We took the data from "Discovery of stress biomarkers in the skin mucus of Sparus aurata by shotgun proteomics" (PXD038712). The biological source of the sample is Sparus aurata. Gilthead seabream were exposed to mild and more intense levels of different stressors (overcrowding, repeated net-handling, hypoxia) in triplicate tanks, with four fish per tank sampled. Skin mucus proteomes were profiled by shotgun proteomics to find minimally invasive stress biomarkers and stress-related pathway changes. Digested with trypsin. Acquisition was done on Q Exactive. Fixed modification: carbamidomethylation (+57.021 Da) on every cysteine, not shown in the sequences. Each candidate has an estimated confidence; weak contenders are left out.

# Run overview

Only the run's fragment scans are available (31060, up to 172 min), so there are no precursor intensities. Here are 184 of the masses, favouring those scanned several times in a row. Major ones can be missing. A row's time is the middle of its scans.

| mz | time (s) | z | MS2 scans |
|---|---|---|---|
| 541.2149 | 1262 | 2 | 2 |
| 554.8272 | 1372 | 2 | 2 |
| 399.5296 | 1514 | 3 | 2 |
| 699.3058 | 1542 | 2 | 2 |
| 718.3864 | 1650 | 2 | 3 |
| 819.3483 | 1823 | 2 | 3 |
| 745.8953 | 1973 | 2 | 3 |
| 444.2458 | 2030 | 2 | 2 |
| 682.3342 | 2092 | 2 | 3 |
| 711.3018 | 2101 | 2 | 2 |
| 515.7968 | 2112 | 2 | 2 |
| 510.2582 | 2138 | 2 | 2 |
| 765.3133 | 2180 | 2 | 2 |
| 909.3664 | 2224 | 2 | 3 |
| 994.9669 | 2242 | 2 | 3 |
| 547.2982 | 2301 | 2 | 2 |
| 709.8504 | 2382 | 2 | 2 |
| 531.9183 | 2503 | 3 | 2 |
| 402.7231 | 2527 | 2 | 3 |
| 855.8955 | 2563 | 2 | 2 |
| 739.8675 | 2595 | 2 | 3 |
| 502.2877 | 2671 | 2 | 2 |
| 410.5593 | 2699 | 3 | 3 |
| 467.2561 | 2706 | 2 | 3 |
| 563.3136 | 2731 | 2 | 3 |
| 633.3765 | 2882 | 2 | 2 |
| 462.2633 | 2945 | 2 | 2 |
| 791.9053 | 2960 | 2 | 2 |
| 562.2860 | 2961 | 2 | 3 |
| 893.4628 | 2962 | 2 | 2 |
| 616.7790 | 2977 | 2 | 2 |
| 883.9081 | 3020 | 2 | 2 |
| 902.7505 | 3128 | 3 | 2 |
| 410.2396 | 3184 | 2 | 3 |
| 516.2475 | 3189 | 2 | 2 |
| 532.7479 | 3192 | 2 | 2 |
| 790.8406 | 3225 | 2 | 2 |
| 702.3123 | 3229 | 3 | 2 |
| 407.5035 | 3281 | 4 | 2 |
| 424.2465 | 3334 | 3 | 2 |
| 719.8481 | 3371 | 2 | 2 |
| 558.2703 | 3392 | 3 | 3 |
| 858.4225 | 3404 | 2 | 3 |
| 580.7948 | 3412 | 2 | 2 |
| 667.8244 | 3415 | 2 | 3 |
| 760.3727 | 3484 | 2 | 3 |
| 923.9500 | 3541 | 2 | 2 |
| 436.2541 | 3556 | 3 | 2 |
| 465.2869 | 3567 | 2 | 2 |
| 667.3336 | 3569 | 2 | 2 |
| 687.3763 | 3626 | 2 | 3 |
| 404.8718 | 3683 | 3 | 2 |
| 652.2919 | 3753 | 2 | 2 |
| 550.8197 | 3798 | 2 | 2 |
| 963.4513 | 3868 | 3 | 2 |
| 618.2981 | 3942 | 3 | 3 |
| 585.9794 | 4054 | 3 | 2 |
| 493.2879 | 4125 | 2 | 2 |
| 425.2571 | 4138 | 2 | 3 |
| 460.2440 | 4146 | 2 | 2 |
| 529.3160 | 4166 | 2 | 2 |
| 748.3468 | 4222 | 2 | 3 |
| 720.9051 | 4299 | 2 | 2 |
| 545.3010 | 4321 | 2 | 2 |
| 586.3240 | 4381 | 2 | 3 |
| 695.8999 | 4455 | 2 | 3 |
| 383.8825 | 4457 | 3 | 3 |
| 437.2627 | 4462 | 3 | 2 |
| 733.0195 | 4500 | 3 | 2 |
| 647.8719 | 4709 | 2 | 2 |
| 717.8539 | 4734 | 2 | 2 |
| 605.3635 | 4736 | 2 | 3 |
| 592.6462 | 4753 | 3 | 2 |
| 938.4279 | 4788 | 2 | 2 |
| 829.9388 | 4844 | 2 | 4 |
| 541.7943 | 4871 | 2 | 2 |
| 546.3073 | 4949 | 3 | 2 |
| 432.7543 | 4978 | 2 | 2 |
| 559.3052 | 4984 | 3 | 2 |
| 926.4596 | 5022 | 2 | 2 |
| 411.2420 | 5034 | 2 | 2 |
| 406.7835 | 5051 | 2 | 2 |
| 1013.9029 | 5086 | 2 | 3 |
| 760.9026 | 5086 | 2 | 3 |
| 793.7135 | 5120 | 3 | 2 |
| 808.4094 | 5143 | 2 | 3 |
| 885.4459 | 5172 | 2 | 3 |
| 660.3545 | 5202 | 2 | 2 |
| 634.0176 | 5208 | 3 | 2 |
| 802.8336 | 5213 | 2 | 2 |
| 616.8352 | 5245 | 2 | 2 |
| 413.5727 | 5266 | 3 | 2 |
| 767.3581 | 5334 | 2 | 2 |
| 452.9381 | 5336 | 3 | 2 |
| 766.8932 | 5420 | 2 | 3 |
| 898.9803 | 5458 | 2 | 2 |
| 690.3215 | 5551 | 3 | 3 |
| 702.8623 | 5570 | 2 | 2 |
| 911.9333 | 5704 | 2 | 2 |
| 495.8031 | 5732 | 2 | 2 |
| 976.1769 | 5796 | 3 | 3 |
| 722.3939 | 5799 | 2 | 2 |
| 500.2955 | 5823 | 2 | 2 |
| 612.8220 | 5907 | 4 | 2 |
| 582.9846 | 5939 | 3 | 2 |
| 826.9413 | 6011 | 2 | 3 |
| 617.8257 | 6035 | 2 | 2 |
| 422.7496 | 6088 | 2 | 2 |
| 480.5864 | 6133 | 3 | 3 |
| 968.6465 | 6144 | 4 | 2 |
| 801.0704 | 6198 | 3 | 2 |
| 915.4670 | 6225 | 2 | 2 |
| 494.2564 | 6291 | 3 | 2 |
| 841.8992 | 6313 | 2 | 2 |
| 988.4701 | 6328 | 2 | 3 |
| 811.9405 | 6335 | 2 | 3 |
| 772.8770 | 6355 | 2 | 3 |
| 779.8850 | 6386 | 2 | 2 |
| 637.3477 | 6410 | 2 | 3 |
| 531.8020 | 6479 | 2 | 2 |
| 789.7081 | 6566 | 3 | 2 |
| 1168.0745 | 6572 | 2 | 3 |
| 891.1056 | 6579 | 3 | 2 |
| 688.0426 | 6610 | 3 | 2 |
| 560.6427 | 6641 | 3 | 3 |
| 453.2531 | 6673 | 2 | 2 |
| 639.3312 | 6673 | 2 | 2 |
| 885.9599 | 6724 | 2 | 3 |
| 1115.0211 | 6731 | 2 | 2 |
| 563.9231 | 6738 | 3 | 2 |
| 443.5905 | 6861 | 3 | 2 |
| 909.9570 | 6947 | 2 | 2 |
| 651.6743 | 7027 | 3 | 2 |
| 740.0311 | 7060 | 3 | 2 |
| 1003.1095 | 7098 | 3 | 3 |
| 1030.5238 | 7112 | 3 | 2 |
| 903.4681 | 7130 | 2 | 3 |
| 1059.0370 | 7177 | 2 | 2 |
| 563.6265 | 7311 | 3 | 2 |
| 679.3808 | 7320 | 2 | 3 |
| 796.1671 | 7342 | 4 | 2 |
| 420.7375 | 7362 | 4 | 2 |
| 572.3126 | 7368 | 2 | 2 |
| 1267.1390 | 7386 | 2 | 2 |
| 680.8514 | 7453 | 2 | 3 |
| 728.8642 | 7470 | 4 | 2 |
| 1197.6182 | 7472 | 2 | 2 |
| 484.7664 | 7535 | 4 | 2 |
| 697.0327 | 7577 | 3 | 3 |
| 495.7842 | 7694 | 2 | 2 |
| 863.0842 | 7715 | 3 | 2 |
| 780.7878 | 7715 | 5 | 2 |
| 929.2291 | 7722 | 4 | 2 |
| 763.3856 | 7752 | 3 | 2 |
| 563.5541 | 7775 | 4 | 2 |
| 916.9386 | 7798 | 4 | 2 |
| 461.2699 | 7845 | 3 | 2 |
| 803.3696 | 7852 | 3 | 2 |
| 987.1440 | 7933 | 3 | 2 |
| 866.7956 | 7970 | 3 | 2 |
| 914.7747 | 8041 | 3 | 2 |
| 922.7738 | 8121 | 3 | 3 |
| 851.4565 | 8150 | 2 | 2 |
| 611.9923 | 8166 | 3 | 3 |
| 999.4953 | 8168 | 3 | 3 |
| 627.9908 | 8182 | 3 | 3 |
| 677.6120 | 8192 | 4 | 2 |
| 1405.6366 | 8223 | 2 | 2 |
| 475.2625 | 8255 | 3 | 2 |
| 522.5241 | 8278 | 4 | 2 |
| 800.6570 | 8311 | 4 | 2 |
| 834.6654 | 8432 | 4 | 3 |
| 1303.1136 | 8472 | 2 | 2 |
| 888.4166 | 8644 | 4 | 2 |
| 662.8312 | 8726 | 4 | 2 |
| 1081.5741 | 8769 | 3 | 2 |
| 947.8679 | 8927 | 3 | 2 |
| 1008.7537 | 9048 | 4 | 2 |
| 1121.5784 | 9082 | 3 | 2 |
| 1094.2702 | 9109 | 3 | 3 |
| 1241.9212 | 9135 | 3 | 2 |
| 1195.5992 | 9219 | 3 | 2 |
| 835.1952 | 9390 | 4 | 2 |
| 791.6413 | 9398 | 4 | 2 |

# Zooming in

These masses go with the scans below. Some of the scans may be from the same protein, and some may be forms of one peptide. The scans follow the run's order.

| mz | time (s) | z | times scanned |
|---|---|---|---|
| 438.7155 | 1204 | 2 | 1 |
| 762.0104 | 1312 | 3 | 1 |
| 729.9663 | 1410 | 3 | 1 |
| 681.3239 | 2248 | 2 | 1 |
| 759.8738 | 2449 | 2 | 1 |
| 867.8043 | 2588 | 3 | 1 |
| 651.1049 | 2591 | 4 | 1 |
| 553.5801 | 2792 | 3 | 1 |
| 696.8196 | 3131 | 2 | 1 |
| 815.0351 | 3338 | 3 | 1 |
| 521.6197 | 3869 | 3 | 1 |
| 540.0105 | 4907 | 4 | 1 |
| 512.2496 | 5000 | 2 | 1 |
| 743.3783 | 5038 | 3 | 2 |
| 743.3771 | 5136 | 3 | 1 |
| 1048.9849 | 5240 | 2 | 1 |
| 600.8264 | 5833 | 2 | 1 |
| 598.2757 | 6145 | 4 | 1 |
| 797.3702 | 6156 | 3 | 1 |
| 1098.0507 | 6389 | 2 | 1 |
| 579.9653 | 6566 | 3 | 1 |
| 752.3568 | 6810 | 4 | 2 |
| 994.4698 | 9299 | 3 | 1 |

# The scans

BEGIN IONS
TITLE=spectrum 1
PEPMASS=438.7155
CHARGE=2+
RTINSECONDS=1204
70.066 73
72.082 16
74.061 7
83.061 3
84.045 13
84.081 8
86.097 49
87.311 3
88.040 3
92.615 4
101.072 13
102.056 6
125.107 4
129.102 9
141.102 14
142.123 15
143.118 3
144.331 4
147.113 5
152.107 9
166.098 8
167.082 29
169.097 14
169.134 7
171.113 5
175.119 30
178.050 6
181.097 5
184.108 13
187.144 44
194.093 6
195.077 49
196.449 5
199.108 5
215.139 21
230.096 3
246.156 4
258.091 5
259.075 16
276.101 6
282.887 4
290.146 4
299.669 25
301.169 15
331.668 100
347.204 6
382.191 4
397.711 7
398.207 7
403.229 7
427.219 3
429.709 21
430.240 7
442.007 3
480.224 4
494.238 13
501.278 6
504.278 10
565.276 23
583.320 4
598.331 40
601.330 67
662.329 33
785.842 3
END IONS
Fragment matches: Imm-P = 70.066 | Imm-T = 74.061 | Imm-Q-NH3 = 84.045 | Imm-L/I = 86.097 | Imm-D = 88.040 | a(1) = 101.072 | y(1) = 175.119 | b(2)-H2O = 258.091 | b(2)-NH3 = 259.075 | b(2) = 276.101 | y(2) = 290.146 | y(5) 2+ = 301.169 | y(3) = 403.229 | internal PTID = 427.219 | p-H2O 2+ = 429.709 | y(4) = 504.278 | y(5)-H2O = 583.320 | y(5) = 601.330
Rank 1: QM[Oxidation]PTIDR
Probability correct: 0.99
Source protein: Caspase a (LOC115594230, A0A671UXN2)

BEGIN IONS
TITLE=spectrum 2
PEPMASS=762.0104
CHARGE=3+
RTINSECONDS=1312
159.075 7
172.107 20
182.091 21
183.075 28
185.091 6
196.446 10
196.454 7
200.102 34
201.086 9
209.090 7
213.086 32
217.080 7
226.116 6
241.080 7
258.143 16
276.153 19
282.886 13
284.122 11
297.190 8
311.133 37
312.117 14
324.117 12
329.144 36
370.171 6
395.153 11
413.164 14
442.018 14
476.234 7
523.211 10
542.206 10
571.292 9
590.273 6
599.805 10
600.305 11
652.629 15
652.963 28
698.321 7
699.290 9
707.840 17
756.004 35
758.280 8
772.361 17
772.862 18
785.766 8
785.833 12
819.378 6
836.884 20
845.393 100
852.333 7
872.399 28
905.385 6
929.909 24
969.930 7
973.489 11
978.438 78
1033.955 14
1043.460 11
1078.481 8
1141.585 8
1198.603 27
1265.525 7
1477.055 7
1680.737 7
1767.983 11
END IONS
Fragment matches: internal SA = 159.075 | a(2) = 172.107 | b(2)-H2O = 182.091 | b(2)-NH3 = 183.075 | internal PS = 185.091 | b(2) = 200.102 | internal AE = 201.086 | internal PD = 213.086 | internal ES = 217.080 | internal GPA = 226.116 | y(2)-H2O = 258.143 | y(2) = 276.153 | internal PDA = 284.122 | internal PAK = 297.190 | b(3)-H2O = 311.133 | b(3)-NH3 = 312.117 | b(3) = 329.144 | internal PSAN = 370.171 | internal AEPD = 413.164 | y(4) = 476.234 | b(5)-H2O = 523.211 | internal PDAEE = 542.206 | y(11) 2+ = 571.292 | y(5) = 590.273 | y(12) 2+ = 599.805 | y(12) 2+ isotope = 600.305 | y(19) 3+ = 652.629 | y(19) 3+ isotope = 652.963 | y(14) 2+ = 707.840 | p-H2O 3+ = 756.004 | y(15) 2+ = 772.361 | y(15) 2+ isotope = 772.862 | y(16) 2+ = 836.884 | y(8) = 845.393 | b(8)-H2O = 852.333 | y(17) 2+ = 872.399 | y(18) 2+ = 929.909 | y(19)-NH3 2+ = 969.930 | y(9) = 973.489 | y(19) 2+ = 978.438 | y(20)-H2O 2+ = 1033.955 | y(21) 2+ = 1078.481 | y(11) = 1141.585 | y(12) = 1198.603
Rank 1: QAEPDAEESEGPAKPSANAEEK
Probability correct: 0.99
Source protein: PHD finger protein 24 (PHF24, A0A671V664)

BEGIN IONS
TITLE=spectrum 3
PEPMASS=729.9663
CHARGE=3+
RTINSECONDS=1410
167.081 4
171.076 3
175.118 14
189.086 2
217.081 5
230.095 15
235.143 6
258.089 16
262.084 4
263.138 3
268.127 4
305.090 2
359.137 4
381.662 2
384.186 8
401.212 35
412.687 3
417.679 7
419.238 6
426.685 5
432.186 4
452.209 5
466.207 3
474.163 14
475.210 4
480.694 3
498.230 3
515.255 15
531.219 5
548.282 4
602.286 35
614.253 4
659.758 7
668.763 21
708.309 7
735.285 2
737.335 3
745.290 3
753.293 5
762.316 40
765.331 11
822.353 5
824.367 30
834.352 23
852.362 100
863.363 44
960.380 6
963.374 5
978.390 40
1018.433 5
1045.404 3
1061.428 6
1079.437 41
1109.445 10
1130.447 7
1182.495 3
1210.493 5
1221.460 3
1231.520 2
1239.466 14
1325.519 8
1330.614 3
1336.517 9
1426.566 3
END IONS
Fragment matches: y(1) = 175.118 | internal TD-CO = 189.086 | internal TD = 217.081 | internal PC-CO = 230.095 | a(2) = 235.143 | internal PC = 258.089 | internal CT = 262.084 | b(2) = 263.138 | internal CGS = 305.090 | internal PCT = 359.137 | y(6) 2+ = 381.662 | y(3)-NH3 = 384.186 | y(3) = 401.212 | b(7)-H2O 2+ = 417.679 | b(3) = 419.238 | b(7) 2+ = 426.685 | y(7) 2+ = 432.186 | b(8)-H2O 2+ = 466.207 | internal PCTD = 474.163 | b(8) 2+ = 475.210 | y(8)-H2O 2+ = 480.694 | y(4)-NH3 = 498.230 | y(4) = 515.255 | y(9)-H2O 2+ = 531.219 | b(4) = 548.282 | y(5) = 602.286 | y(11)-H2O 2+ = 659.758 | y(11) 2+ = 668.763 | b(5) = 708.309 | a(6) = 737.335 | y(6)-NH3 = 745.290 | y(6) = 762.316 | b(6) = 765.331 | a(7) = 824.367 | b(7)-H2O = 834.352 | b(7) = 852.362 | y(7) = 863.363 | y(8)-H2O = 960.380 | y(16) 2+ = 963.374 | y(8) = 978.390 | y(9)-H2O = 1061.428 | y(9) = 1079.437 | b(9) = 1109.445 | a(10) = 1182.495 | b(10) = 1210.493 | y(10)-H2O = 1221.460 | y(10) = 1239.466 | b(11) = 1325.519 | y(11) = 1336.517 | b(12) = 1426.566
Rank 1: VYRECGSPCTDTCSNPER
Probability correct: 0.99
Source protein: VWFD domain-containing protein (A0A671WTC0)

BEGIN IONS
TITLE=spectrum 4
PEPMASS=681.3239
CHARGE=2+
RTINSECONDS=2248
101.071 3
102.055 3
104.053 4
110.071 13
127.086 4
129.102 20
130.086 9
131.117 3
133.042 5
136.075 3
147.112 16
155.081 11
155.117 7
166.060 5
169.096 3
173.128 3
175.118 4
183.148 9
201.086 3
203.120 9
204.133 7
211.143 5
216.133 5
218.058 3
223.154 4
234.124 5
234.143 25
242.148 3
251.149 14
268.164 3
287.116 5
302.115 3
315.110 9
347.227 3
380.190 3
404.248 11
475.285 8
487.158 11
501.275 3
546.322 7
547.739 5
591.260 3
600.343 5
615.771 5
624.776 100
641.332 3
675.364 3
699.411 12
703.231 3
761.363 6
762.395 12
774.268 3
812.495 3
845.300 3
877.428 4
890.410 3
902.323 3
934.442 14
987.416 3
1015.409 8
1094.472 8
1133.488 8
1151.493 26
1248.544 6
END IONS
Fragment matches: Imm-E = 102.055 | internal PG-CO = 127.086 | y(1)-H2O = 129.102 | y(1)-NH3 = 130.086 | Imm-C(cam) = 133.042 | y(1) = 147.112 | internal PG = 155.081 | a(2) = 183.148 | internal EA = 201.086 | b(2) = 211.143 | y(2)-H2O = 216.133 | internal GC = 218.058 | y(2) = 234.143 | internal AGL = 242.148 | b(3) = 268.164 | internal PGC = 315.110 | y(3) = 347.227 | y(4) = 404.248 | y(5) = 475.285 | internal PGCGD = 487.158 | y(6) = 546.322 | y(11) 2+ = 547.739 | y(13)-H2O 2+ = 615.771 | y(13) 2+ = 624.776 | y(7) = 675.364 | y(8) = 762.395 | y(9) = 877.428 | y(10) = 934.442 | a(11) = 987.416 | b(11) = 1015.409 | y(11) = 1094.472 | y(12)-H2O = 1133.488 | y(12) = 1151.493 | y(13) = 1248.544
Rank 1: IPGCGDSEAAGLSK
Probability correct: 0.99
Source protein: PYM homolog 1, exon junction complex associated factor (PYM1, A0A671U422)

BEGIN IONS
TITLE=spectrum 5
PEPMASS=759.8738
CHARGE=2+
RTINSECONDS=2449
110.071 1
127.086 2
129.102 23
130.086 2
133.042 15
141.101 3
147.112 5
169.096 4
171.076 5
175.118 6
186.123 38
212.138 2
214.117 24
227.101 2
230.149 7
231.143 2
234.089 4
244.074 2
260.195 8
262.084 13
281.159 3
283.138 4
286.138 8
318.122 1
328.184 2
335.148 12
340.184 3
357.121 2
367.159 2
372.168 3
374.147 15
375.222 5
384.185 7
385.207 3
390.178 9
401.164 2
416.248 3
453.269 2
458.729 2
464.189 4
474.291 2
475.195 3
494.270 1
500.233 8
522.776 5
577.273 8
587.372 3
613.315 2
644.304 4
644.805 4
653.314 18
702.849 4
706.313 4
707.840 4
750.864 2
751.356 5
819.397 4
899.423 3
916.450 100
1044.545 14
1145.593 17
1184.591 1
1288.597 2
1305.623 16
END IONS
Fragment matches: Imm-C(cam) = 133.042 | y(1) = 175.118 | a(2) = 186.123 | internal TK-H2O = 212.138 | b(2) = 214.117 | internal TK = 230.149 | internal CT-CO = 234.089 | internal CT-H2O = 244.074 | internal CT = 262.084 | y(2)-NH3 = 318.122 | y(2) = 335.148 | internal PLE = 340.184 | b(3)-NH3 = 357.121 | internal CTK-H2O = 372.168 | b(3) = 374.147 | internal CTK = 390.178 | internal PLEI = 453.269 | y(7) 2+ = 458.729 | y(3) = 464.189 | b(4) = 475.195 | y(8) 2+ = 522.776 | y(4) = 577.273 | y(10)-H2O 2+ = 644.304 | y(10)-NH3 2+ = 644.805 | y(10) 2+ = 653.314 | y(11) 2+ = 702.849 | y(5) = 706.313 | p-H2O 2+ = 750.864 | p-NH3 2+ = 751.356 | y(6) = 819.397 | y(7)-NH3 = 899.423 | y(7) = 916.450 | y(8) = 1044.545 | y(9) = 1145.593 | b(10) = 1184.591 | y(10)-NH3 = 1288.597 | y(10) = 1305.623
Rank 1: NVCTKPLEIECR
Probability correct: 0.99
Source protein: VWFD domain-containing protein (A0A671WTC0)

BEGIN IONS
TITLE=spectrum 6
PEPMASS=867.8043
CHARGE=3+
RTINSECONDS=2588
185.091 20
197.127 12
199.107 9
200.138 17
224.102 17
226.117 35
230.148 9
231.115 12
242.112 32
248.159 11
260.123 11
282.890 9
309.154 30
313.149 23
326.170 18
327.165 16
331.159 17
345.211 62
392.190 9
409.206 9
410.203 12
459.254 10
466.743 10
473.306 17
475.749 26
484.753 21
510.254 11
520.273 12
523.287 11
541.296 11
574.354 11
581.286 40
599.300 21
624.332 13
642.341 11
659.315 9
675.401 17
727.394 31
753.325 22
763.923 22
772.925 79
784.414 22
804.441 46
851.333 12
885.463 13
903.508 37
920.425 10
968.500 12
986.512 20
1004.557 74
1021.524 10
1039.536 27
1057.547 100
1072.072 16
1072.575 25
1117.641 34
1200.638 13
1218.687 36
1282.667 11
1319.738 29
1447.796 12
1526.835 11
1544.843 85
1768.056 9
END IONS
Fragment matches: internal PV = 197.127 | internal PT = 199.107 | internal AK = 200.138 | internal APG = 226.117 | y(2)-H2O = 230.148 | b(3)-H2O = 242.112 | y(2) = 248.159 | b(3) = 260.123 | b(4)-H2O = 313.149 | internal PVE = 326.170 | internal TAPG = 327.165 | b(4) = 331.159 | y(3) = 345.211 | b(5) = 459.254 | y(4) = 473.306 | b(10)-H2O 2+ = 484.753 | b(11)-H2O 2+ = 520.273 | internal PGATTL = 541.296 | y(5) = 574.354 | internal PVETTA = 599.300 | y(6) = 675.401 | y(15)-H2O 2+ = 763.923 | y(15) 2+ = 772.925 | b(8) = 784.414 | y(7) = 804.441 | b(9) = 885.463 | y(8) = 903.508 | b(10)-H2O = 968.500 | b(10) = 986.512 | y(9) = 1004.557 | b(11)-H2O = 1039.536 | b(11) = 1057.547 | y(21) 2+ = 1072.072 | y(21) 2+ isotope = 1072.575 | y(10) = 1117.641 | y(11) = 1218.687 | b(14) = 1282.667 | y(12) = 1319.738 | y(14) = 1447.796 | y(15)-H2O = 1526.835 | y(15) = 1544.843
Rank 1: GTTAKPVETTAPGATTLTVETTKPTK
Probability correct: 0.75

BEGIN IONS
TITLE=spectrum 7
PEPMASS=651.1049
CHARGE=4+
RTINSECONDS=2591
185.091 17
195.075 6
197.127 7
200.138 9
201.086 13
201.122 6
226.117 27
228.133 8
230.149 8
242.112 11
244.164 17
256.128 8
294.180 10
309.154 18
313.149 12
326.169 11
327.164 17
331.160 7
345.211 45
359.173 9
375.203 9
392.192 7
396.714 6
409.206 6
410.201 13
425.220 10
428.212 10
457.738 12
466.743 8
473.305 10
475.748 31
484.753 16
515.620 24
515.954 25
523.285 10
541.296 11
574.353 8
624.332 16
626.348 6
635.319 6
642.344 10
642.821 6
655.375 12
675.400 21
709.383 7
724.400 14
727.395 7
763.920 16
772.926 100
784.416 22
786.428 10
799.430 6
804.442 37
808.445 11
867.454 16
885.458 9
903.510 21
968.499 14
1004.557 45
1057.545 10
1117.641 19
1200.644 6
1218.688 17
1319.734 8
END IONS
Fragment matches: internal PV = 197.127 | internal AK = 200.138 | internal TV = 201.122 | internal APG = 226.117 | y(2)-H2O = 230.149 | b(3)-H2O = 242.112 | b(4)-H2O = 313.149 | internal PVE = 326.169 | internal TAPG = 327.164 | b(4) = 331.160 | y(3) = 345.211 | internal PGATT = 428.212 | y(4) = 473.305 | b(10)-H2O 2+ = 484.753 | y(15) 3+ = 515.620 | y(15) 3+ isotope = 515.954 | internal PGATTL = 541.296 | y(5) = 574.353 | b(7) = 655.375 | y(6) = 675.400 | y(14) 2+ = 724.400 | y(15)-H2O 2+ = 763.920 | y(15) 2+ = 772.926 | b(8) = 784.416 | y(7)-H2O = 786.428 | y(7) = 804.442 | y(16) 2+ = 808.445 | b(9)-H2O = 867.454 | b(9) = 885.458 | y(8) = 903.510 | b(10)-H2O = 968.499 | y(9) = 1004.557 | b(11) = 1057.545 | y(10) = 1117.641 | y(11) = 1218.688 | y(12) = 1319.734
Rank 1: GTTAKPVETTAPGATTLTVETTKPTK
Probability correct: 0.75

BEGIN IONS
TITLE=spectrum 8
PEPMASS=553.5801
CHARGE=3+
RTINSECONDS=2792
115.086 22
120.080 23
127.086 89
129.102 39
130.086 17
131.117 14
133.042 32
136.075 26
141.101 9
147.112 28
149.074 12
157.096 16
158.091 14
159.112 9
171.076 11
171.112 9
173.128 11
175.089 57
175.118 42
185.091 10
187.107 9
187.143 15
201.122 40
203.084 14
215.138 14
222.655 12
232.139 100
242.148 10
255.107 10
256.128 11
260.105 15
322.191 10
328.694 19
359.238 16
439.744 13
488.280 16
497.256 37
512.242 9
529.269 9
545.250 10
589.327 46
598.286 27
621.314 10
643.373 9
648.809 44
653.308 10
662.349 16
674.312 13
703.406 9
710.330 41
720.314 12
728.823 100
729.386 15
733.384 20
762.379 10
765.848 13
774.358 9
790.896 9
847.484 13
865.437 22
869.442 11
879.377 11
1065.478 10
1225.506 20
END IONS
Fragment matches: Imm-C(cam) = 133.042 | Imm-Y = 136.075 | y(1)-NH3 = 158.091 | a(2) = 175.089 | y(1) = 175.118 | b(2) = 203.084 | y(2) = 232.139 | y(7) 2+ = 439.744 | y(8) 2+ = 497.256 | y(10) 2+ = 598.286 | y(11) 2+ = 648.809 | y(12)-NH3 2+ = 720.314 | y(12) 2+ = 728.823
Rank 1: AMCTSDDRYVLDGR
Probability correct: 0.99
Source protein: Rho GTPase-activating protein 35 (ARHGAP35, A0A671W3B9)

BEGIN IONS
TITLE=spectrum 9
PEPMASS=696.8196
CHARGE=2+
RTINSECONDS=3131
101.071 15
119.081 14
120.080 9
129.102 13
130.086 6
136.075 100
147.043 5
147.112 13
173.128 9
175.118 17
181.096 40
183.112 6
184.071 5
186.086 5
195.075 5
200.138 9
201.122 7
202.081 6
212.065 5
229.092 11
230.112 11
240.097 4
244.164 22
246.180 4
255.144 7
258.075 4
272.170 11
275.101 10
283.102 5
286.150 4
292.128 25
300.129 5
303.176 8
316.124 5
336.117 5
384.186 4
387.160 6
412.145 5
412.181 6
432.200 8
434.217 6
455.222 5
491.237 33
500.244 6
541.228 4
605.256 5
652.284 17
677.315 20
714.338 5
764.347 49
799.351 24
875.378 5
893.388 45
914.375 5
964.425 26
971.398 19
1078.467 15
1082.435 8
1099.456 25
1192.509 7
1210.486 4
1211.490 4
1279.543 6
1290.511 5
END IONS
Fragment matches: Imm-Q = 101.071 | a(2) = 173.128 | y(1) = 175.118 | b(2)-H2O = 183.112 | b(2) = 201.122 | y(2)-NH3 = 286.150 | internal NNA = 300.129 | y(2) = 303.176 | internal SNN = 316.124 | internal SNNA = 387.160 | b(4)-NH3 = 412.181 | y(3) = 434.217 | y(4) = 491.237 | b(5) = 500.244 | y(5) = 677.315 | y(6) = 764.347 | y(7)-H2O = 875.378 | y(7) = 893.388 | y(8) = 964.425 | y(9) = 1078.467 | y(10) = 1192.509 | y(11) = 1279.543
Rank 1: LSNNAESWGMQR
Probability correct: 0.99
Source protein: 3'-phosphoadenosine 5'-phosphosulfate synthase 1 (PAPSS1, A0A671WZ79)
Further peaks fit a co-eluting peptide: YQQGDFGYCPR, 2+, precursor 695.80. Ions: y(2) = 272.170 | b(2) = 292.128 | y(3) = 432.200 | y(5) = 652.284 | y(6) = 799.351 | y(7) = 914.375 | y(8) = 971.398 | y(9) = 1099.456

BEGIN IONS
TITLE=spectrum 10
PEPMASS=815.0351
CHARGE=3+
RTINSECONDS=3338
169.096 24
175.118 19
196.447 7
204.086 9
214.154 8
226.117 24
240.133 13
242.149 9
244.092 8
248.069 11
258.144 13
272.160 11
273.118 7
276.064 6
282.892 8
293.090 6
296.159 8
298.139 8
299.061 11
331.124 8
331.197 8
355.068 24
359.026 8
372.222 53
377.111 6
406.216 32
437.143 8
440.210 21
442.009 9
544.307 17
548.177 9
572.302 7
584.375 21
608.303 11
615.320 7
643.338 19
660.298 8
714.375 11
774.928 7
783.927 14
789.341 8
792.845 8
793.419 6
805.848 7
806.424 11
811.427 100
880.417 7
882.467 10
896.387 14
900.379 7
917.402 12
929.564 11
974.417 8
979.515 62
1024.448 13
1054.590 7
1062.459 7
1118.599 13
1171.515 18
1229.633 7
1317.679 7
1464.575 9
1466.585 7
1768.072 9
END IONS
Fragment matches: internal PA = 169.096 | internal QP = 226.117 | internal APA = 240.133 | internal DQ = 244.092 | internal SC = 248.069 | y(2)-NH3 = 258.144 | internal QGS = 273.118 | internal CD = 276.064 | internal AEP = 298.139 | y(3) = 372.222 | internal SCE = 377.111 | y(8) 2+ = 406.216 | internal PAAAE = 440.210 | y(5) = 572.302 | y(6) = 643.338 | b(6) = 660.298 | y(7) = 714.375 | b(7) = 789.341 | y(8)-H2O = 793.419 | y(8) = 811.427 | y(9) = 882.467 | b(8)-NH3 = 900.379 | b(8) = 917.402 | b(9) = 974.417 | y(10) = 979.515 | b(13) = 1464.575
Rank 1: LGLSCEEQGSCDQPAPAAAEPQK
Probability correct: 0.98
Source protein: Caspase a (LOC115594230, A0A671UXN2)

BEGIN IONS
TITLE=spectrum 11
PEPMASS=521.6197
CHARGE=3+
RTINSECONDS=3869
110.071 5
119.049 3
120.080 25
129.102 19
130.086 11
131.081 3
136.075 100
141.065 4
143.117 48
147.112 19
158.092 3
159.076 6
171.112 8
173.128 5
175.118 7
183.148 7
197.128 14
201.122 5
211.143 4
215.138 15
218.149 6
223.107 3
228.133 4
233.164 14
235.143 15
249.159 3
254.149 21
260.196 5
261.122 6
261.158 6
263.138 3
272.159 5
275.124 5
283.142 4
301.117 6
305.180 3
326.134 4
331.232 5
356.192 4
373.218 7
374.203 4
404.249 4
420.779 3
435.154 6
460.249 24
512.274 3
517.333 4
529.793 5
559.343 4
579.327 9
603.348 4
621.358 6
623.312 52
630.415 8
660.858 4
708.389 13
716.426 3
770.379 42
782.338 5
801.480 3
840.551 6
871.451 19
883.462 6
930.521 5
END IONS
Fragment matches: y(1)-H2O = 129.102 | y(1)-NH3 = 130.086 | Imm-Y = 136.075 | y(1) = 147.112 | y(2)-NH3 = 201.122 | a(2) = 215.138 | y(2) = 218.149 | y(3) = 331.232 | y(9) 2+ = 529.793 | y(5) = 559.343 | y(10) 2+ = 579.327 | y(11) 2+ = 660.858 | y(12)-H2O 2+ = 708.389 | y(7) = 801.480 | y(8) = 930.521
Rank 1: ELYVQENKLDLAK
Probability correct: 0.99
Source protein: 3'-phosphoadenosine 5'-phosphosulfate synthase 1 (PAPSS1, A0A671WZ79)
Further peaks fit a co-eluting peptide: ASLFYSPTR, 2+, precursor 521.27. Ions: b(2) = 159.076 | y(1) = 175.118 | b(3) = 272.159 | y(3) = 373.218 | y(4) = 460.249 | y(5) = 623.312 | y(6) = 770.379 | y(7) = 883.462

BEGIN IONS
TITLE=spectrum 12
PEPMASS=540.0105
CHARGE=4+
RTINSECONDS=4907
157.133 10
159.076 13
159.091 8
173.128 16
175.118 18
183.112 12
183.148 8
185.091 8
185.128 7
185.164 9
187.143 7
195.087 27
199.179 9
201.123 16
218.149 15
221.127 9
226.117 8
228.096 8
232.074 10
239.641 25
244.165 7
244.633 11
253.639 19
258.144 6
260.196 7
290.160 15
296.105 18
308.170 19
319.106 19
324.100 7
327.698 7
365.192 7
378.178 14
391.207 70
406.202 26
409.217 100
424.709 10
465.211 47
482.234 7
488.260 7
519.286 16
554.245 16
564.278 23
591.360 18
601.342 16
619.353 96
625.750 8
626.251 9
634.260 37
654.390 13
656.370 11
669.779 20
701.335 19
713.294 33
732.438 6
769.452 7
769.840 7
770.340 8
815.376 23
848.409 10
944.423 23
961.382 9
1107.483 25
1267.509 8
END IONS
Fragment matches: internal SA = 159.076 | b(2) = 195.087 | y(2)-NH3 = 201.123 | y(2) = 218.149 | internal AC = 232.074 | b(5)-H2O 2+ = 244.633 | b(5) 2+ = 253.639 | b(3)-H2O = 290.160 | internal CY-CO = 296.105 | b(3) = 308.170 | internal SAC = 319.106 | internal CY = 324.100 | y(3) = 378.178 | b(4)-H2O = 391.207 | b(4) = 409.217 | y(4) = 465.211 | b(5)-H2O = 488.260 | y(9) 2+ = 554.245 | y(5) = 564.278 | a(6) = 591.360 | b(6)-H2O = 601.342 | b(6) = 619.353 | y(10)-NH3 2+ = 625.750 | y(10)-NH3 2+ isotope = 626.251 | y(10) 2+ = 634.260 | y(11) 2+ = 669.779 | y(6) = 701.335 | y(12) 2+ = 713.294 | b(7) = 732.438 | y(13) 2+ = 769.840 | y(13) 2+ isotope = 770.340 | y(7) = 815.376 | y(8) = 944.423 | y(9) = 1107.483 | y(10) = 1267.509
Rank 1: HGLTPLLSACYENHVSCAK
Probability correct: 0.99
Source protein: Myotrophin (MTPN, A0A671WRJ5)

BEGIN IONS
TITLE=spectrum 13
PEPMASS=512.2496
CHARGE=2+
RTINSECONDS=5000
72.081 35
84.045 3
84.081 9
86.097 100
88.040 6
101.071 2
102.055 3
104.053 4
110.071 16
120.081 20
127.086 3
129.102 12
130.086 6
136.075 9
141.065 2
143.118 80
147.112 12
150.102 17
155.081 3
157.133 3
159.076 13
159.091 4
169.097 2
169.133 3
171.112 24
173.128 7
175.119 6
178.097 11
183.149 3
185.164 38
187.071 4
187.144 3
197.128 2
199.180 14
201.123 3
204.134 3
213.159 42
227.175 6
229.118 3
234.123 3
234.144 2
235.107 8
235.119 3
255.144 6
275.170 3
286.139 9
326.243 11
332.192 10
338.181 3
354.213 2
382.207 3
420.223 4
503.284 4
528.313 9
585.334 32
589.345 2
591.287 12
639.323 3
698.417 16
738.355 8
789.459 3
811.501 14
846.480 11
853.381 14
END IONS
Fragment matches: Imm-K-NH3 = 84.081 | Imm-L/I = 86.097 | Imm-D = 88.040 | Imm-F = 120.081 | y(1)-H2O = 129.102 | y(1)-NH3 = 130.086 | a(2) = 143.118 | y(1) = 147.112 | Imm-W = 159.091 | b(2) = 171.112 | b(3) = 286.139 | y(3) = 420.223 | y(5) = 591.287 | y(6) = 738.355 | y(7) = 853.381
Rank 1: GLDFGNSWK
Probability correct: 0.99
Source protein: VWFD domain-containing protein (A0A671WTC0)
Further peaks fit a co-eluting peptide: VLLIGPVGAGK, 2+, precursor 512.33. Ions: y(2) = 204.134 | b(2) = 213.159 | y(3) = 275.170 | b(3) = 326.243 | y(4) = 332.192 | y(6) = 528.313 | y(7) = 585.334 | y(8) = 698.417 | y(9) = 811.501

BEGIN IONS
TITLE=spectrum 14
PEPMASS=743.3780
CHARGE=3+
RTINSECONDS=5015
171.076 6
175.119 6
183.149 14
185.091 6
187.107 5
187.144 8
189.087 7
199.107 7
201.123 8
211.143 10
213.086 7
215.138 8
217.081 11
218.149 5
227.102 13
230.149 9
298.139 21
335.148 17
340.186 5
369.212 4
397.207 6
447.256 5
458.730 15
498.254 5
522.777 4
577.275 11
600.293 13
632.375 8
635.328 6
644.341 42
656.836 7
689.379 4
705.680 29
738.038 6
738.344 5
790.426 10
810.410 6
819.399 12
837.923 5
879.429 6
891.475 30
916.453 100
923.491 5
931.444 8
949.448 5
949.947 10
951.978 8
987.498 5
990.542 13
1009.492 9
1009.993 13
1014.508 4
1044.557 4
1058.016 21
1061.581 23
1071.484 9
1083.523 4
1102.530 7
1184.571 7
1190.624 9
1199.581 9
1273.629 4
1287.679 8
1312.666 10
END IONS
Against scan 5, the neutral mass is about 709.38 Da heavier. The peaks in common include scan 5's y(1), y(2), y(4), y(6), y(7), y(7) 2+, y(8) and y(8) 2+. Shifted by that mass: scan 5's b(2) to 923.491 (b(8) here), b(3) to 1083.523 (b(9) here), b(4) to 1184.571 (b(10) here).
Fragment matches: y(1) = 175.119 | a(2) = 183.149 | b(2) = 211.143 | y(2) = 335.148 | internal PLE = 340.186 | y(7) 2+ = 458.730 | y(8) 2+ = 522.777 | y(4) = 577.275 | b(11) 2+ = 656.836 | y(17) 3+ = 705.680 | y(6) = 819.399 | y(13) 2+ = 837.923 | y(7) = 916.453 | b(8) = 923.491 | y(15) 2+ = 951.978 | y(16) 2+ = 1009.492 | y(16) 2+ isotope = 1009.993 | y(8) = 1044.557 | y(17) 2+ = 1058.016 | b(9) = 1083.523 | b(10) = 1184.571 | b(11) = 1312.666
Rank 1: IPDLDRNVCTKPLEIECR
Probability correct: 0.99
Source protein: VWFD domain-containing protein (A0A671WTC0)

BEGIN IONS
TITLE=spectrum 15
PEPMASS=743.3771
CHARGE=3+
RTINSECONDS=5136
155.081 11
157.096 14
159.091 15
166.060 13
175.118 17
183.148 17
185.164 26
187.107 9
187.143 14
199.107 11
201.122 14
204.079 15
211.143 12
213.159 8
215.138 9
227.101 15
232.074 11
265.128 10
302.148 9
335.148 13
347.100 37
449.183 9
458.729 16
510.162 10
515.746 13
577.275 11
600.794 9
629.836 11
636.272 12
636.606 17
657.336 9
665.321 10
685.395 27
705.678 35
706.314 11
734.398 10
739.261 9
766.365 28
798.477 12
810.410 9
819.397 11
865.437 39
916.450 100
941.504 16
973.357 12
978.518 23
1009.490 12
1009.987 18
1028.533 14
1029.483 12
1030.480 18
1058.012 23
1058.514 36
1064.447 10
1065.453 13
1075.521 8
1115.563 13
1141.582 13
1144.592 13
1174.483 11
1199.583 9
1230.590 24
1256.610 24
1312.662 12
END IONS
Same precursor as scan 14, but 2 min later. Recurring here: scan 14's y(2), y(4), y(6), y(7), y(7) 2+, y(16) 2+, y(17) 2+ and y(17) 3+.
Fragment matches: y(1) = 175.118 | a(2) = 183.148 | b(2) = 211.143 | y(2) = 335.148 | y(7) 2+ = 458.729 | y(4) = 577.275 | y(17) 3+ = 705.678 | y(5) = 706.314 | y(6) = 819.397 | y(7) = 916.450 | y(16) 2+ = 1009.490 | y(16) 2+ isotope = 1009.987 | y(17) 2+ = 1058.012 | y(17) 2+ isotope = 1058.514 | b(11) = 1312.662
Rank 1: IPDLDRNVCTKPLEIECR
Probability correct: 0.90
Source protein: VWFD domain-containing protein (A0A671WTC0)

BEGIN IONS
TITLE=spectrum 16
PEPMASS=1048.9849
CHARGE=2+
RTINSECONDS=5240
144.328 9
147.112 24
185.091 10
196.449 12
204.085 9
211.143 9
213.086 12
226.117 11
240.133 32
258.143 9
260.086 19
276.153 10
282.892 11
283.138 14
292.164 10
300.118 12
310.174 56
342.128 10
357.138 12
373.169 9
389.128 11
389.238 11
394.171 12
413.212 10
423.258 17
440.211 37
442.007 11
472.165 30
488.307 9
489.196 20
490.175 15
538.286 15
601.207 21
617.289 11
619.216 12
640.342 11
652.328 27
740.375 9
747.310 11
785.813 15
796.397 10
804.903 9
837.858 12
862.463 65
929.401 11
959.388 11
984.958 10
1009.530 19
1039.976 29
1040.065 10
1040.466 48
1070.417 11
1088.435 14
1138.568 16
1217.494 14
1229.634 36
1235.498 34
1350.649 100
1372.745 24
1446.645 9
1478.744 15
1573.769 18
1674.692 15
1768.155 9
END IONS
Fragment matches: y(1) = 147.112 | internal PI = 211.143 | b(2)-H2O = 213.086 | internal EK-H2O = 240.133 | internal EK = 258.143 | internal SGD = 260.086 | y(2)-H2O = 292.164 | b(3)-H2O = 300.118 | y(2) = 310.174 | internal PDE = 342.128 | b(4)-H2O = 357.138 | internal DEK = 373.169 | internal SGDE = 389.128 | y(3) = 423.258 | internal PIND = 440.211 | b(5)-H2O = 472.165 | internal PDEF = 489.196 | b(5) = 490.175 | y(4) = 538.286 | b(6)-H2O = 601.207 | b(6) = 619.216 | y(5) = 652.328 | b(7) = 747.310 | b(15) 2+ = 837.858 | y(7) = 862.463 | b(9) = 959.388 | y(8) = 1009.530 | p-H2O 2+ = 1039.976 | p-NH3 2+ = 1040.466 | b(10)-H2O = 1070.417 | b(10) = 1088.435 | y(9) = 1138.568 | b(11)-H2O = 1217.494 | b(11) = 1235.498 | y(11) = 1350.649 | y(12) = 1478.744 | b(15) = 1674.692
Rank 1: ETSGDEKPDEFPINDIYK
Probability correct: 0.99
Source protein: Caspase a (LOC115594230, A0A671UXN2)

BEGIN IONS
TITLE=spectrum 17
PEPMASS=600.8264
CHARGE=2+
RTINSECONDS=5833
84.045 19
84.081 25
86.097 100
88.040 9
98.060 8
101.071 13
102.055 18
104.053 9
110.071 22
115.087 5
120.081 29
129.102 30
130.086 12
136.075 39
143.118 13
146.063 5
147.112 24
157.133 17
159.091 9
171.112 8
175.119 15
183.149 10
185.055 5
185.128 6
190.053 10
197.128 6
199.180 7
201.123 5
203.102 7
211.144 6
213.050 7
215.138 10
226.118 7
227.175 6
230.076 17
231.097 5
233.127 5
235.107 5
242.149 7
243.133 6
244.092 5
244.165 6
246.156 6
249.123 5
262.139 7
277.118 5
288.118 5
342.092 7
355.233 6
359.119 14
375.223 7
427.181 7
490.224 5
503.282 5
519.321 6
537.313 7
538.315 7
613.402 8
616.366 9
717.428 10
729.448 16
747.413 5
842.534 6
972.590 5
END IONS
Fragment matches: Imm-E-H2O = 84.045 | Imm-K-NH3 = 84.081 | Imm-L/I = 86.097 | a(1) = 88.040 | Imm-Q = 101.071 | Imm-E = 102.055 | y(1)-H2O = 129.102 | y(1)-NH3 = 130.086 | y(1) = 147.112 | b(2)-NH3 = 213.050 | b(2) = 230.076 | y(2) = 262.139 | b(3)-NH3 = 342.092 | internal LLQ = 355.233 | b(3) = 359.119 | y(3) = 375.223 | y(4) = 503.282 | y(5) = 616.366 | y(6) = 729.448 | y(7) = 842.534
Rank 1: DNEILLQIDK
Probability correct: 0.99
Source protein: TBC1 domain family member 13 (TBC1D13, A0A671YGB6)

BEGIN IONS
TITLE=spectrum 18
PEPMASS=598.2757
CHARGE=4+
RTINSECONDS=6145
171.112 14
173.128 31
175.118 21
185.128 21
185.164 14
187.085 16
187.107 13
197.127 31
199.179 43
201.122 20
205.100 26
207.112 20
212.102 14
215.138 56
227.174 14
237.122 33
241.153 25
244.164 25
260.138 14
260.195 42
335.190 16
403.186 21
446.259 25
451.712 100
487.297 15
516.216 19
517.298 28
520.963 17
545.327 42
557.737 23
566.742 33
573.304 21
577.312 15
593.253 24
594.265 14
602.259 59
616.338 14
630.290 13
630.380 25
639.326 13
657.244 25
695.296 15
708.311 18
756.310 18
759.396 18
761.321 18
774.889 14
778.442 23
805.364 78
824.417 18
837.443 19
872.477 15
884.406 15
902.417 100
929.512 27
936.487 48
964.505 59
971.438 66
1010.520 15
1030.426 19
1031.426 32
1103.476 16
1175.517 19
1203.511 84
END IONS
Fragment matches: a(2) = 260.138 | y(7) 2+ = 403.186 | y(8) 2+ = 451.712 | b(8) 2+ = 516.216 | b(9)-H2O 2+ = 557.737 | b(9) 2+ = 566.742 | b(10)-H2O 2+ = 593.253 | y(5) = 594.265 | b(10) 2+ = 602.259 | internal PPNCGM = 657.244 | b(11) 2+ = 695.296 | y(6) = 708.311 | y(7) = 805.364 | y(8) = 902.417 | b(8) = 1031.426 | a(10) = 1175.517 | b(10) = 1203.511
Rank 1: TWHDRGYDTAWVPPNCGMVK
Probability correct: 0.90
Source protein: Uncharacterized LOC115575854 (LOC115575854, A0A671XHW8)

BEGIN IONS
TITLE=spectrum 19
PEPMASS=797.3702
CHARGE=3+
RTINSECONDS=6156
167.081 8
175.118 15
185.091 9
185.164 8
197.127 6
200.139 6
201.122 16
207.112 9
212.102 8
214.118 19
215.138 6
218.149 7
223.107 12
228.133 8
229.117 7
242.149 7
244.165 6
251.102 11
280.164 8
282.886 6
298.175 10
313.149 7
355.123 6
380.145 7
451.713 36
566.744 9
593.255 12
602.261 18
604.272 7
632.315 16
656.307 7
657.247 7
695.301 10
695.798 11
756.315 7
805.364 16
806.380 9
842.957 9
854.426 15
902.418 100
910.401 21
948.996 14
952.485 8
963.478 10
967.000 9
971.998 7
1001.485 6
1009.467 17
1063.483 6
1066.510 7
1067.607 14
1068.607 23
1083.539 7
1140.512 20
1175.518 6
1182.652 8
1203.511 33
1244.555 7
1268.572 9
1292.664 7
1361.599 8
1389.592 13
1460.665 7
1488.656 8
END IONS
Same neutral mass as scan 18, at another charge and at about the same time. The peaks in common include scan 18's b(9) 2+, b(10), b(10) 2+, b(11) 2+, y(7), y(8) and y(8) 2+.
Fragment matches: internal YDT = 380.145 | y(8) 2+ = 451.713 | b(9) 2+ = 566.744 | b(10)-H2O 2+ = 593.255 | b(10) 2+ = 602.261 | internal PPNCGM = 657.247 | b(11) 2+ = 695.301 | b(11) 2+ isotope = 695.798 | y(7) = 805.364 | y(8) = 902.418 | y(9) = 1001.485 | a(10) = 1175.518 | b(10) = 1203.511 | a(11) = 1361.599 | b(11) = 1389.592 | a(12) = 1460.665 | b(12) = 1488.656
Rank 1: TWHDRGYDTAWVPPNCGMVK
Probability correct: 0.90
Source protein: Uncharacterized LOC115575854 (LOC115575854, A0A671XHW8)

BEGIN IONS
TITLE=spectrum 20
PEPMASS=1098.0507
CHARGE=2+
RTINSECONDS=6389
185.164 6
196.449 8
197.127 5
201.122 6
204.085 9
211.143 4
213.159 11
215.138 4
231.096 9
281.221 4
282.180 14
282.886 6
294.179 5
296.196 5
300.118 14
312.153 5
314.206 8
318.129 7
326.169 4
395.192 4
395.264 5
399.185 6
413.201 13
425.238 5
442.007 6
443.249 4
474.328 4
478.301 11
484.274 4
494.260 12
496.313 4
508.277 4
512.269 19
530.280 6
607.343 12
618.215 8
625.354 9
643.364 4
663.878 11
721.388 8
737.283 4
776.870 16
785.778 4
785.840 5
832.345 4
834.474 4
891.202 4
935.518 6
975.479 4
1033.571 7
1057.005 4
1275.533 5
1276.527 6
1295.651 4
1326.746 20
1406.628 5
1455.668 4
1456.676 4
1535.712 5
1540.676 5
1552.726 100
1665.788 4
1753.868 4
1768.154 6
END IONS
Fragment matches: a(2) = 185.164 | internal LT-H2O = 197.127 | internal SI = 201.122 | internal IP = 211.143 | b(2) = 213.159 | internal LT = 215.138 | internal TE = 231.096 | b(3)-H2O = 296.196 | internal TES-H2O = 300.118 | b(3) = 314.206 | internal TES = 318.129 | b(4)-H2O = 425.238 | b(4) = 443.249 | y(4) = 474.328 | b(5)-H2O = 512.269 | b(5) = 530.280 | internal PCGSTD = 618.215 | b(6)-H2O = 625.354 | b(6) = 643.364 | y(6) = 721.388 | y(14) 2+ = 776.870 | y(7) = 834.474 | y(8) = 935.518 | y(12) = 1295.651 | y(13) = 1455.668 | y(13) isotope = 1456.676 | y(14)-NH3 = 1535.712 | y(14) = 1552.726
Rank 1: VLTESIPCGSTDTICSTIIK
Probability correct: 0.99
Source protein: VWFD domain-containing protein (A0A671WTC0)

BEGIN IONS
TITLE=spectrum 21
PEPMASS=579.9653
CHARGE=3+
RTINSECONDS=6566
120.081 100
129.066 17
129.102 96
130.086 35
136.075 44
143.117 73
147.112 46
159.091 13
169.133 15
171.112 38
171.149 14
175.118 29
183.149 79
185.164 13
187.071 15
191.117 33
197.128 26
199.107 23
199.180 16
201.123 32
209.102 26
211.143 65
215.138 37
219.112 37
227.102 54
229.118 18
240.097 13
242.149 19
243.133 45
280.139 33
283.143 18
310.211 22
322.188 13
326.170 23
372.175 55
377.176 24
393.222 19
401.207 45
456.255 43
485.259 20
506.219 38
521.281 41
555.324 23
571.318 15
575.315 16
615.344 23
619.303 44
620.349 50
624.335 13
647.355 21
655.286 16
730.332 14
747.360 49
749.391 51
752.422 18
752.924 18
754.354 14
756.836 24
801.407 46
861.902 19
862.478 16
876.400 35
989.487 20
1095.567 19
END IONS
Fragment matches: b(2) = 209.102 | b(3) = 280.139 | internal HAI = 322.188 | y(3) = 377.176 | b(4) = 393.222 | y(4) = 506.219 | b(5) = 521.281 | y(5) = 619.303 | b(6) = 620.349 | y(6)-NH3 = 730.332 | y(6) = 747.360 | b(7) = 749.391 | b(8) = 862.478 | y(7) = 876.400 | y(8) = 989.487
Rank 1: AHAIQVELEQLERDS
Probability correct: 0.99
Source protein: PYM homolog 1, exon junction complex associated factor (PYM1, A0A671U422)
Further peaks fit a co-eluting peptide: IEEIPEVPLVVEDKVEGYKK, 4+, precursor 579.07. Ions: y(1) = 147.112 | b(2) = 243.133 | b(3) = 372.175 | b(4) = 485.259 | y(5) = 624.335 | y(9) = 1095.567

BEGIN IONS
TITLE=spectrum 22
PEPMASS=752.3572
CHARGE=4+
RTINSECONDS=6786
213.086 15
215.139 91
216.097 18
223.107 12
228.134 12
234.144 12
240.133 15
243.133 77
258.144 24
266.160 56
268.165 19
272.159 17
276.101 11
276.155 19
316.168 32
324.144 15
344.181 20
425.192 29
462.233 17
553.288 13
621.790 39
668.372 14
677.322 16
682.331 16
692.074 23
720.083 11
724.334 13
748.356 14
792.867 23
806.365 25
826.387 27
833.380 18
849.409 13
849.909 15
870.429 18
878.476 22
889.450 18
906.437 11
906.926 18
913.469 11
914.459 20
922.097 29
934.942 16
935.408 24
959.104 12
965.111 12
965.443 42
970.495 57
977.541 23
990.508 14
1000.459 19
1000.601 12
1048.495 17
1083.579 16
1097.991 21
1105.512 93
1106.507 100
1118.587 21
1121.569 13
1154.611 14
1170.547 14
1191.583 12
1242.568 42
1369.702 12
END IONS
Fragment matches: internal PD = 213.086 | a(2) = 215.139 | internal SQ = 216.097 | y(3)-NH3 2+ = 223.107 | internal NL = 228.134 | b(2) = 243.133 | y(2)-H2O = 258.144 | internal HK = 266.160 | y(2) = 276.155 | internal WH = 324.144 | b(3) = 344.181 | internal TWH = 425.192 | y(3) = 462.233 | internal TWHK = 553.288 | y(10) 2+ = 621.790 | y(5) = 677.322 | y(13) 2+ = 792.867 | y(6) = 806.365 | y(21) 3+ = 826.387 | b(14) 2+ = 833.380 | y(14) 2+ = 849.409 | y(14) 2+ isotope = 849.909 | y(15) 2+ = 906.437 | y(23) 3+ = 922.097 | y(16) 2+ = 934.942 | y(7) = 935.408 | y(24) 3+ = 965.111 | y(24) 3+ isotope = 965.443 | y(17) 2+ = 1000.459 | y(8) = 1048.495 | y(19)-NH3 2+ = 1097.991 | y(9) = 1105.512 | y(19) 2+ = 1106.507 | y(20) 2+ = 1170.547 | y(10) = 1242.568
Rank 1: IETWHKPDMGNLENVHGLEESQWEK
Probability correct: 0.99
Source protein: Phosphatidylinositol transfer protein alpha isoform (PITPNA, A0A671Y4W1)

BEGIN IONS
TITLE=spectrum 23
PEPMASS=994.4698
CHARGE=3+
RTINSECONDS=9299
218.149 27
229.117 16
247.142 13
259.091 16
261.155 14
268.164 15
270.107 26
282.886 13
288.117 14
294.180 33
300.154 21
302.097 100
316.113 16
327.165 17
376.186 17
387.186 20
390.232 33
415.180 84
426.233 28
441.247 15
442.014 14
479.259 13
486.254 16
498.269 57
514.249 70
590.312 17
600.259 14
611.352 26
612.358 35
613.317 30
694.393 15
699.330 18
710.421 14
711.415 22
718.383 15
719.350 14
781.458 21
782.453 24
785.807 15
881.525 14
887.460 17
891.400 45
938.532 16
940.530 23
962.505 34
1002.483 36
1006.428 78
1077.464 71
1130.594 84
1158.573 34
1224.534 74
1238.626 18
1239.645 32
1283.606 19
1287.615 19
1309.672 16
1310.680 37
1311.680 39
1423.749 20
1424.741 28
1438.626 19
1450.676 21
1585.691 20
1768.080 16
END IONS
Fragment matches: y(2) = 218.149 | internal ADL = 300.154 | b(3) = 302.097 | internal DEA = 316.113 | internal LFD = 376.186 | a(4) = 387.186 | y(4) = 390.232 | b(4) = 415.180 | a(5) = 486.254 | b(5) = 514.249 | y(6) = 590.312 | b(6) = 613.317 | y(7) = 719.350 | y(9) = 891.400 | y(10) = 1006.428 | y(11) = 1077.464 | y(12) = 1224.534 | b(13) = 1283.606 | y(14) = 1438.626 | y(15) = 1585.691
Rank 1: DADLVVNGEALDALFDVFADGDEAETAAK
Probability correct: 0.99
Source protein: HEAT repeat containing 3 (HEATR3, A0A671X797)

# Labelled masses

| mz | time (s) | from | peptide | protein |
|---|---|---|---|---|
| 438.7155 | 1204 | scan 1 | QM[Oxidation]PTIDR | Caspase a (A0A671UXN2) |
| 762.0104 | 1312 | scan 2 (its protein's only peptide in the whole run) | QAEPDAEESEGPAKPSANAEEK | PHF24 (rests on one peptide) |
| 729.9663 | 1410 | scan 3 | VYRECGSPCTDTCSNPER | VWFD domain-containing protein (A0A671WTC0) |
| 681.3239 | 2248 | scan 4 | IPGCGDSEAAGLSK | PYM1 |
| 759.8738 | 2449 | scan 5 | NVCTKPLEIECR | VWFD domain-containing protein (A0A671WTC0) |
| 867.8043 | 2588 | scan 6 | GTTAKPVETTAPGATTLTVETTKPTK (uncertain) | - |
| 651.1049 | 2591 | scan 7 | GTTAKPVETTAPGATTLTVETTKPTK (uncertain) | - |
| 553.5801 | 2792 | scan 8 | AMCTSDDRYVLDGR | ARHGAP35 |
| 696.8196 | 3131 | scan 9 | LSNNAESWGMQR | PAPSS1 |
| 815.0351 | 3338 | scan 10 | LGLSCEEQGSCDQPAPAAAEPQK | Caspase a (A0A671UXN2) |
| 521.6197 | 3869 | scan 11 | ELYVQENKLDLAK | PAPSS1 |
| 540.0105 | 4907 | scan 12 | HGLTPLLSACYENHVSCAK | MTPN |
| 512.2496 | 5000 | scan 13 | GLDFGNSWK | VWFD domain-containing protein (A0A671WTC0) |
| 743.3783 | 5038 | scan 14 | IPDLDRNVCTKPLEIECR | VWFD domain-containing protein (A0A671WTC0) |
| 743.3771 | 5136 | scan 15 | IPDLDRNVCTKPLEIECR | VWFD domain-containing protein (A0A671WTC0) |
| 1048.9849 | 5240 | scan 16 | ETSGDEKPDEFPINDIYK | Caspase a (A0A671UXN2) |
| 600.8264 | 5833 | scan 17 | DNEILLQIDK | TBC1D13 |
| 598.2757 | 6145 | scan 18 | TWHDRGYDTAWVPPNCGMVK | Uncharacterized LOC115575854 (A0A671XHW8) |
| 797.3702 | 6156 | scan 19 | TWHDRGYDTAWVPPNCGMVK | Uncharacterized LOC115575854 (A0A671XHW8) |
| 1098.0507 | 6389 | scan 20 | VLTESIPCGSTDTICSTIIK | VWFD domain-containing protein (A0A671WTC0) |
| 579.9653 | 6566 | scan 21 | AHAIQVELEQLERDS | PYM1 |
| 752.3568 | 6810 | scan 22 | IETWHKPDMGNLENVHGLEESQWEK | PITPNA |
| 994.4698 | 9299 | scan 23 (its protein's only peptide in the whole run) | DADLVVNGEALDALFDVFADGDEAETAAK | HEATR3 (rests on one peptide) |

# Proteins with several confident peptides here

- Scans 1, 10 and 16: 3 peptides of Caspase a (LOC115594230, A0A671UXN2). These scans cover residues 87-109, 234-251 and 384-390 of its 403 residues.
- Scans 3, 5, 13, 14, 15 and 20: 5 peptides of VWFD domain-containing protein (A0A671WTC0). These scans cover residues 271-288, 865-884, 977-985 and 1257-1274 of its 1322 residues.
- Scans 4 and 21: 2 peptides of PYM homolog 1, exon junction complex associated factor (PYM1, A0A671U422). These scans cover residues 75-88 and 198-212 of its 212 residues.
- Scans 9 and 11: 2 peptides of 3'-phosphoadenosine 5'-phosphosulfate synthase 1 (PAPSS1, A0A671WZ79). These scans cover residues 13-24 and 236-248 of its 624 residues.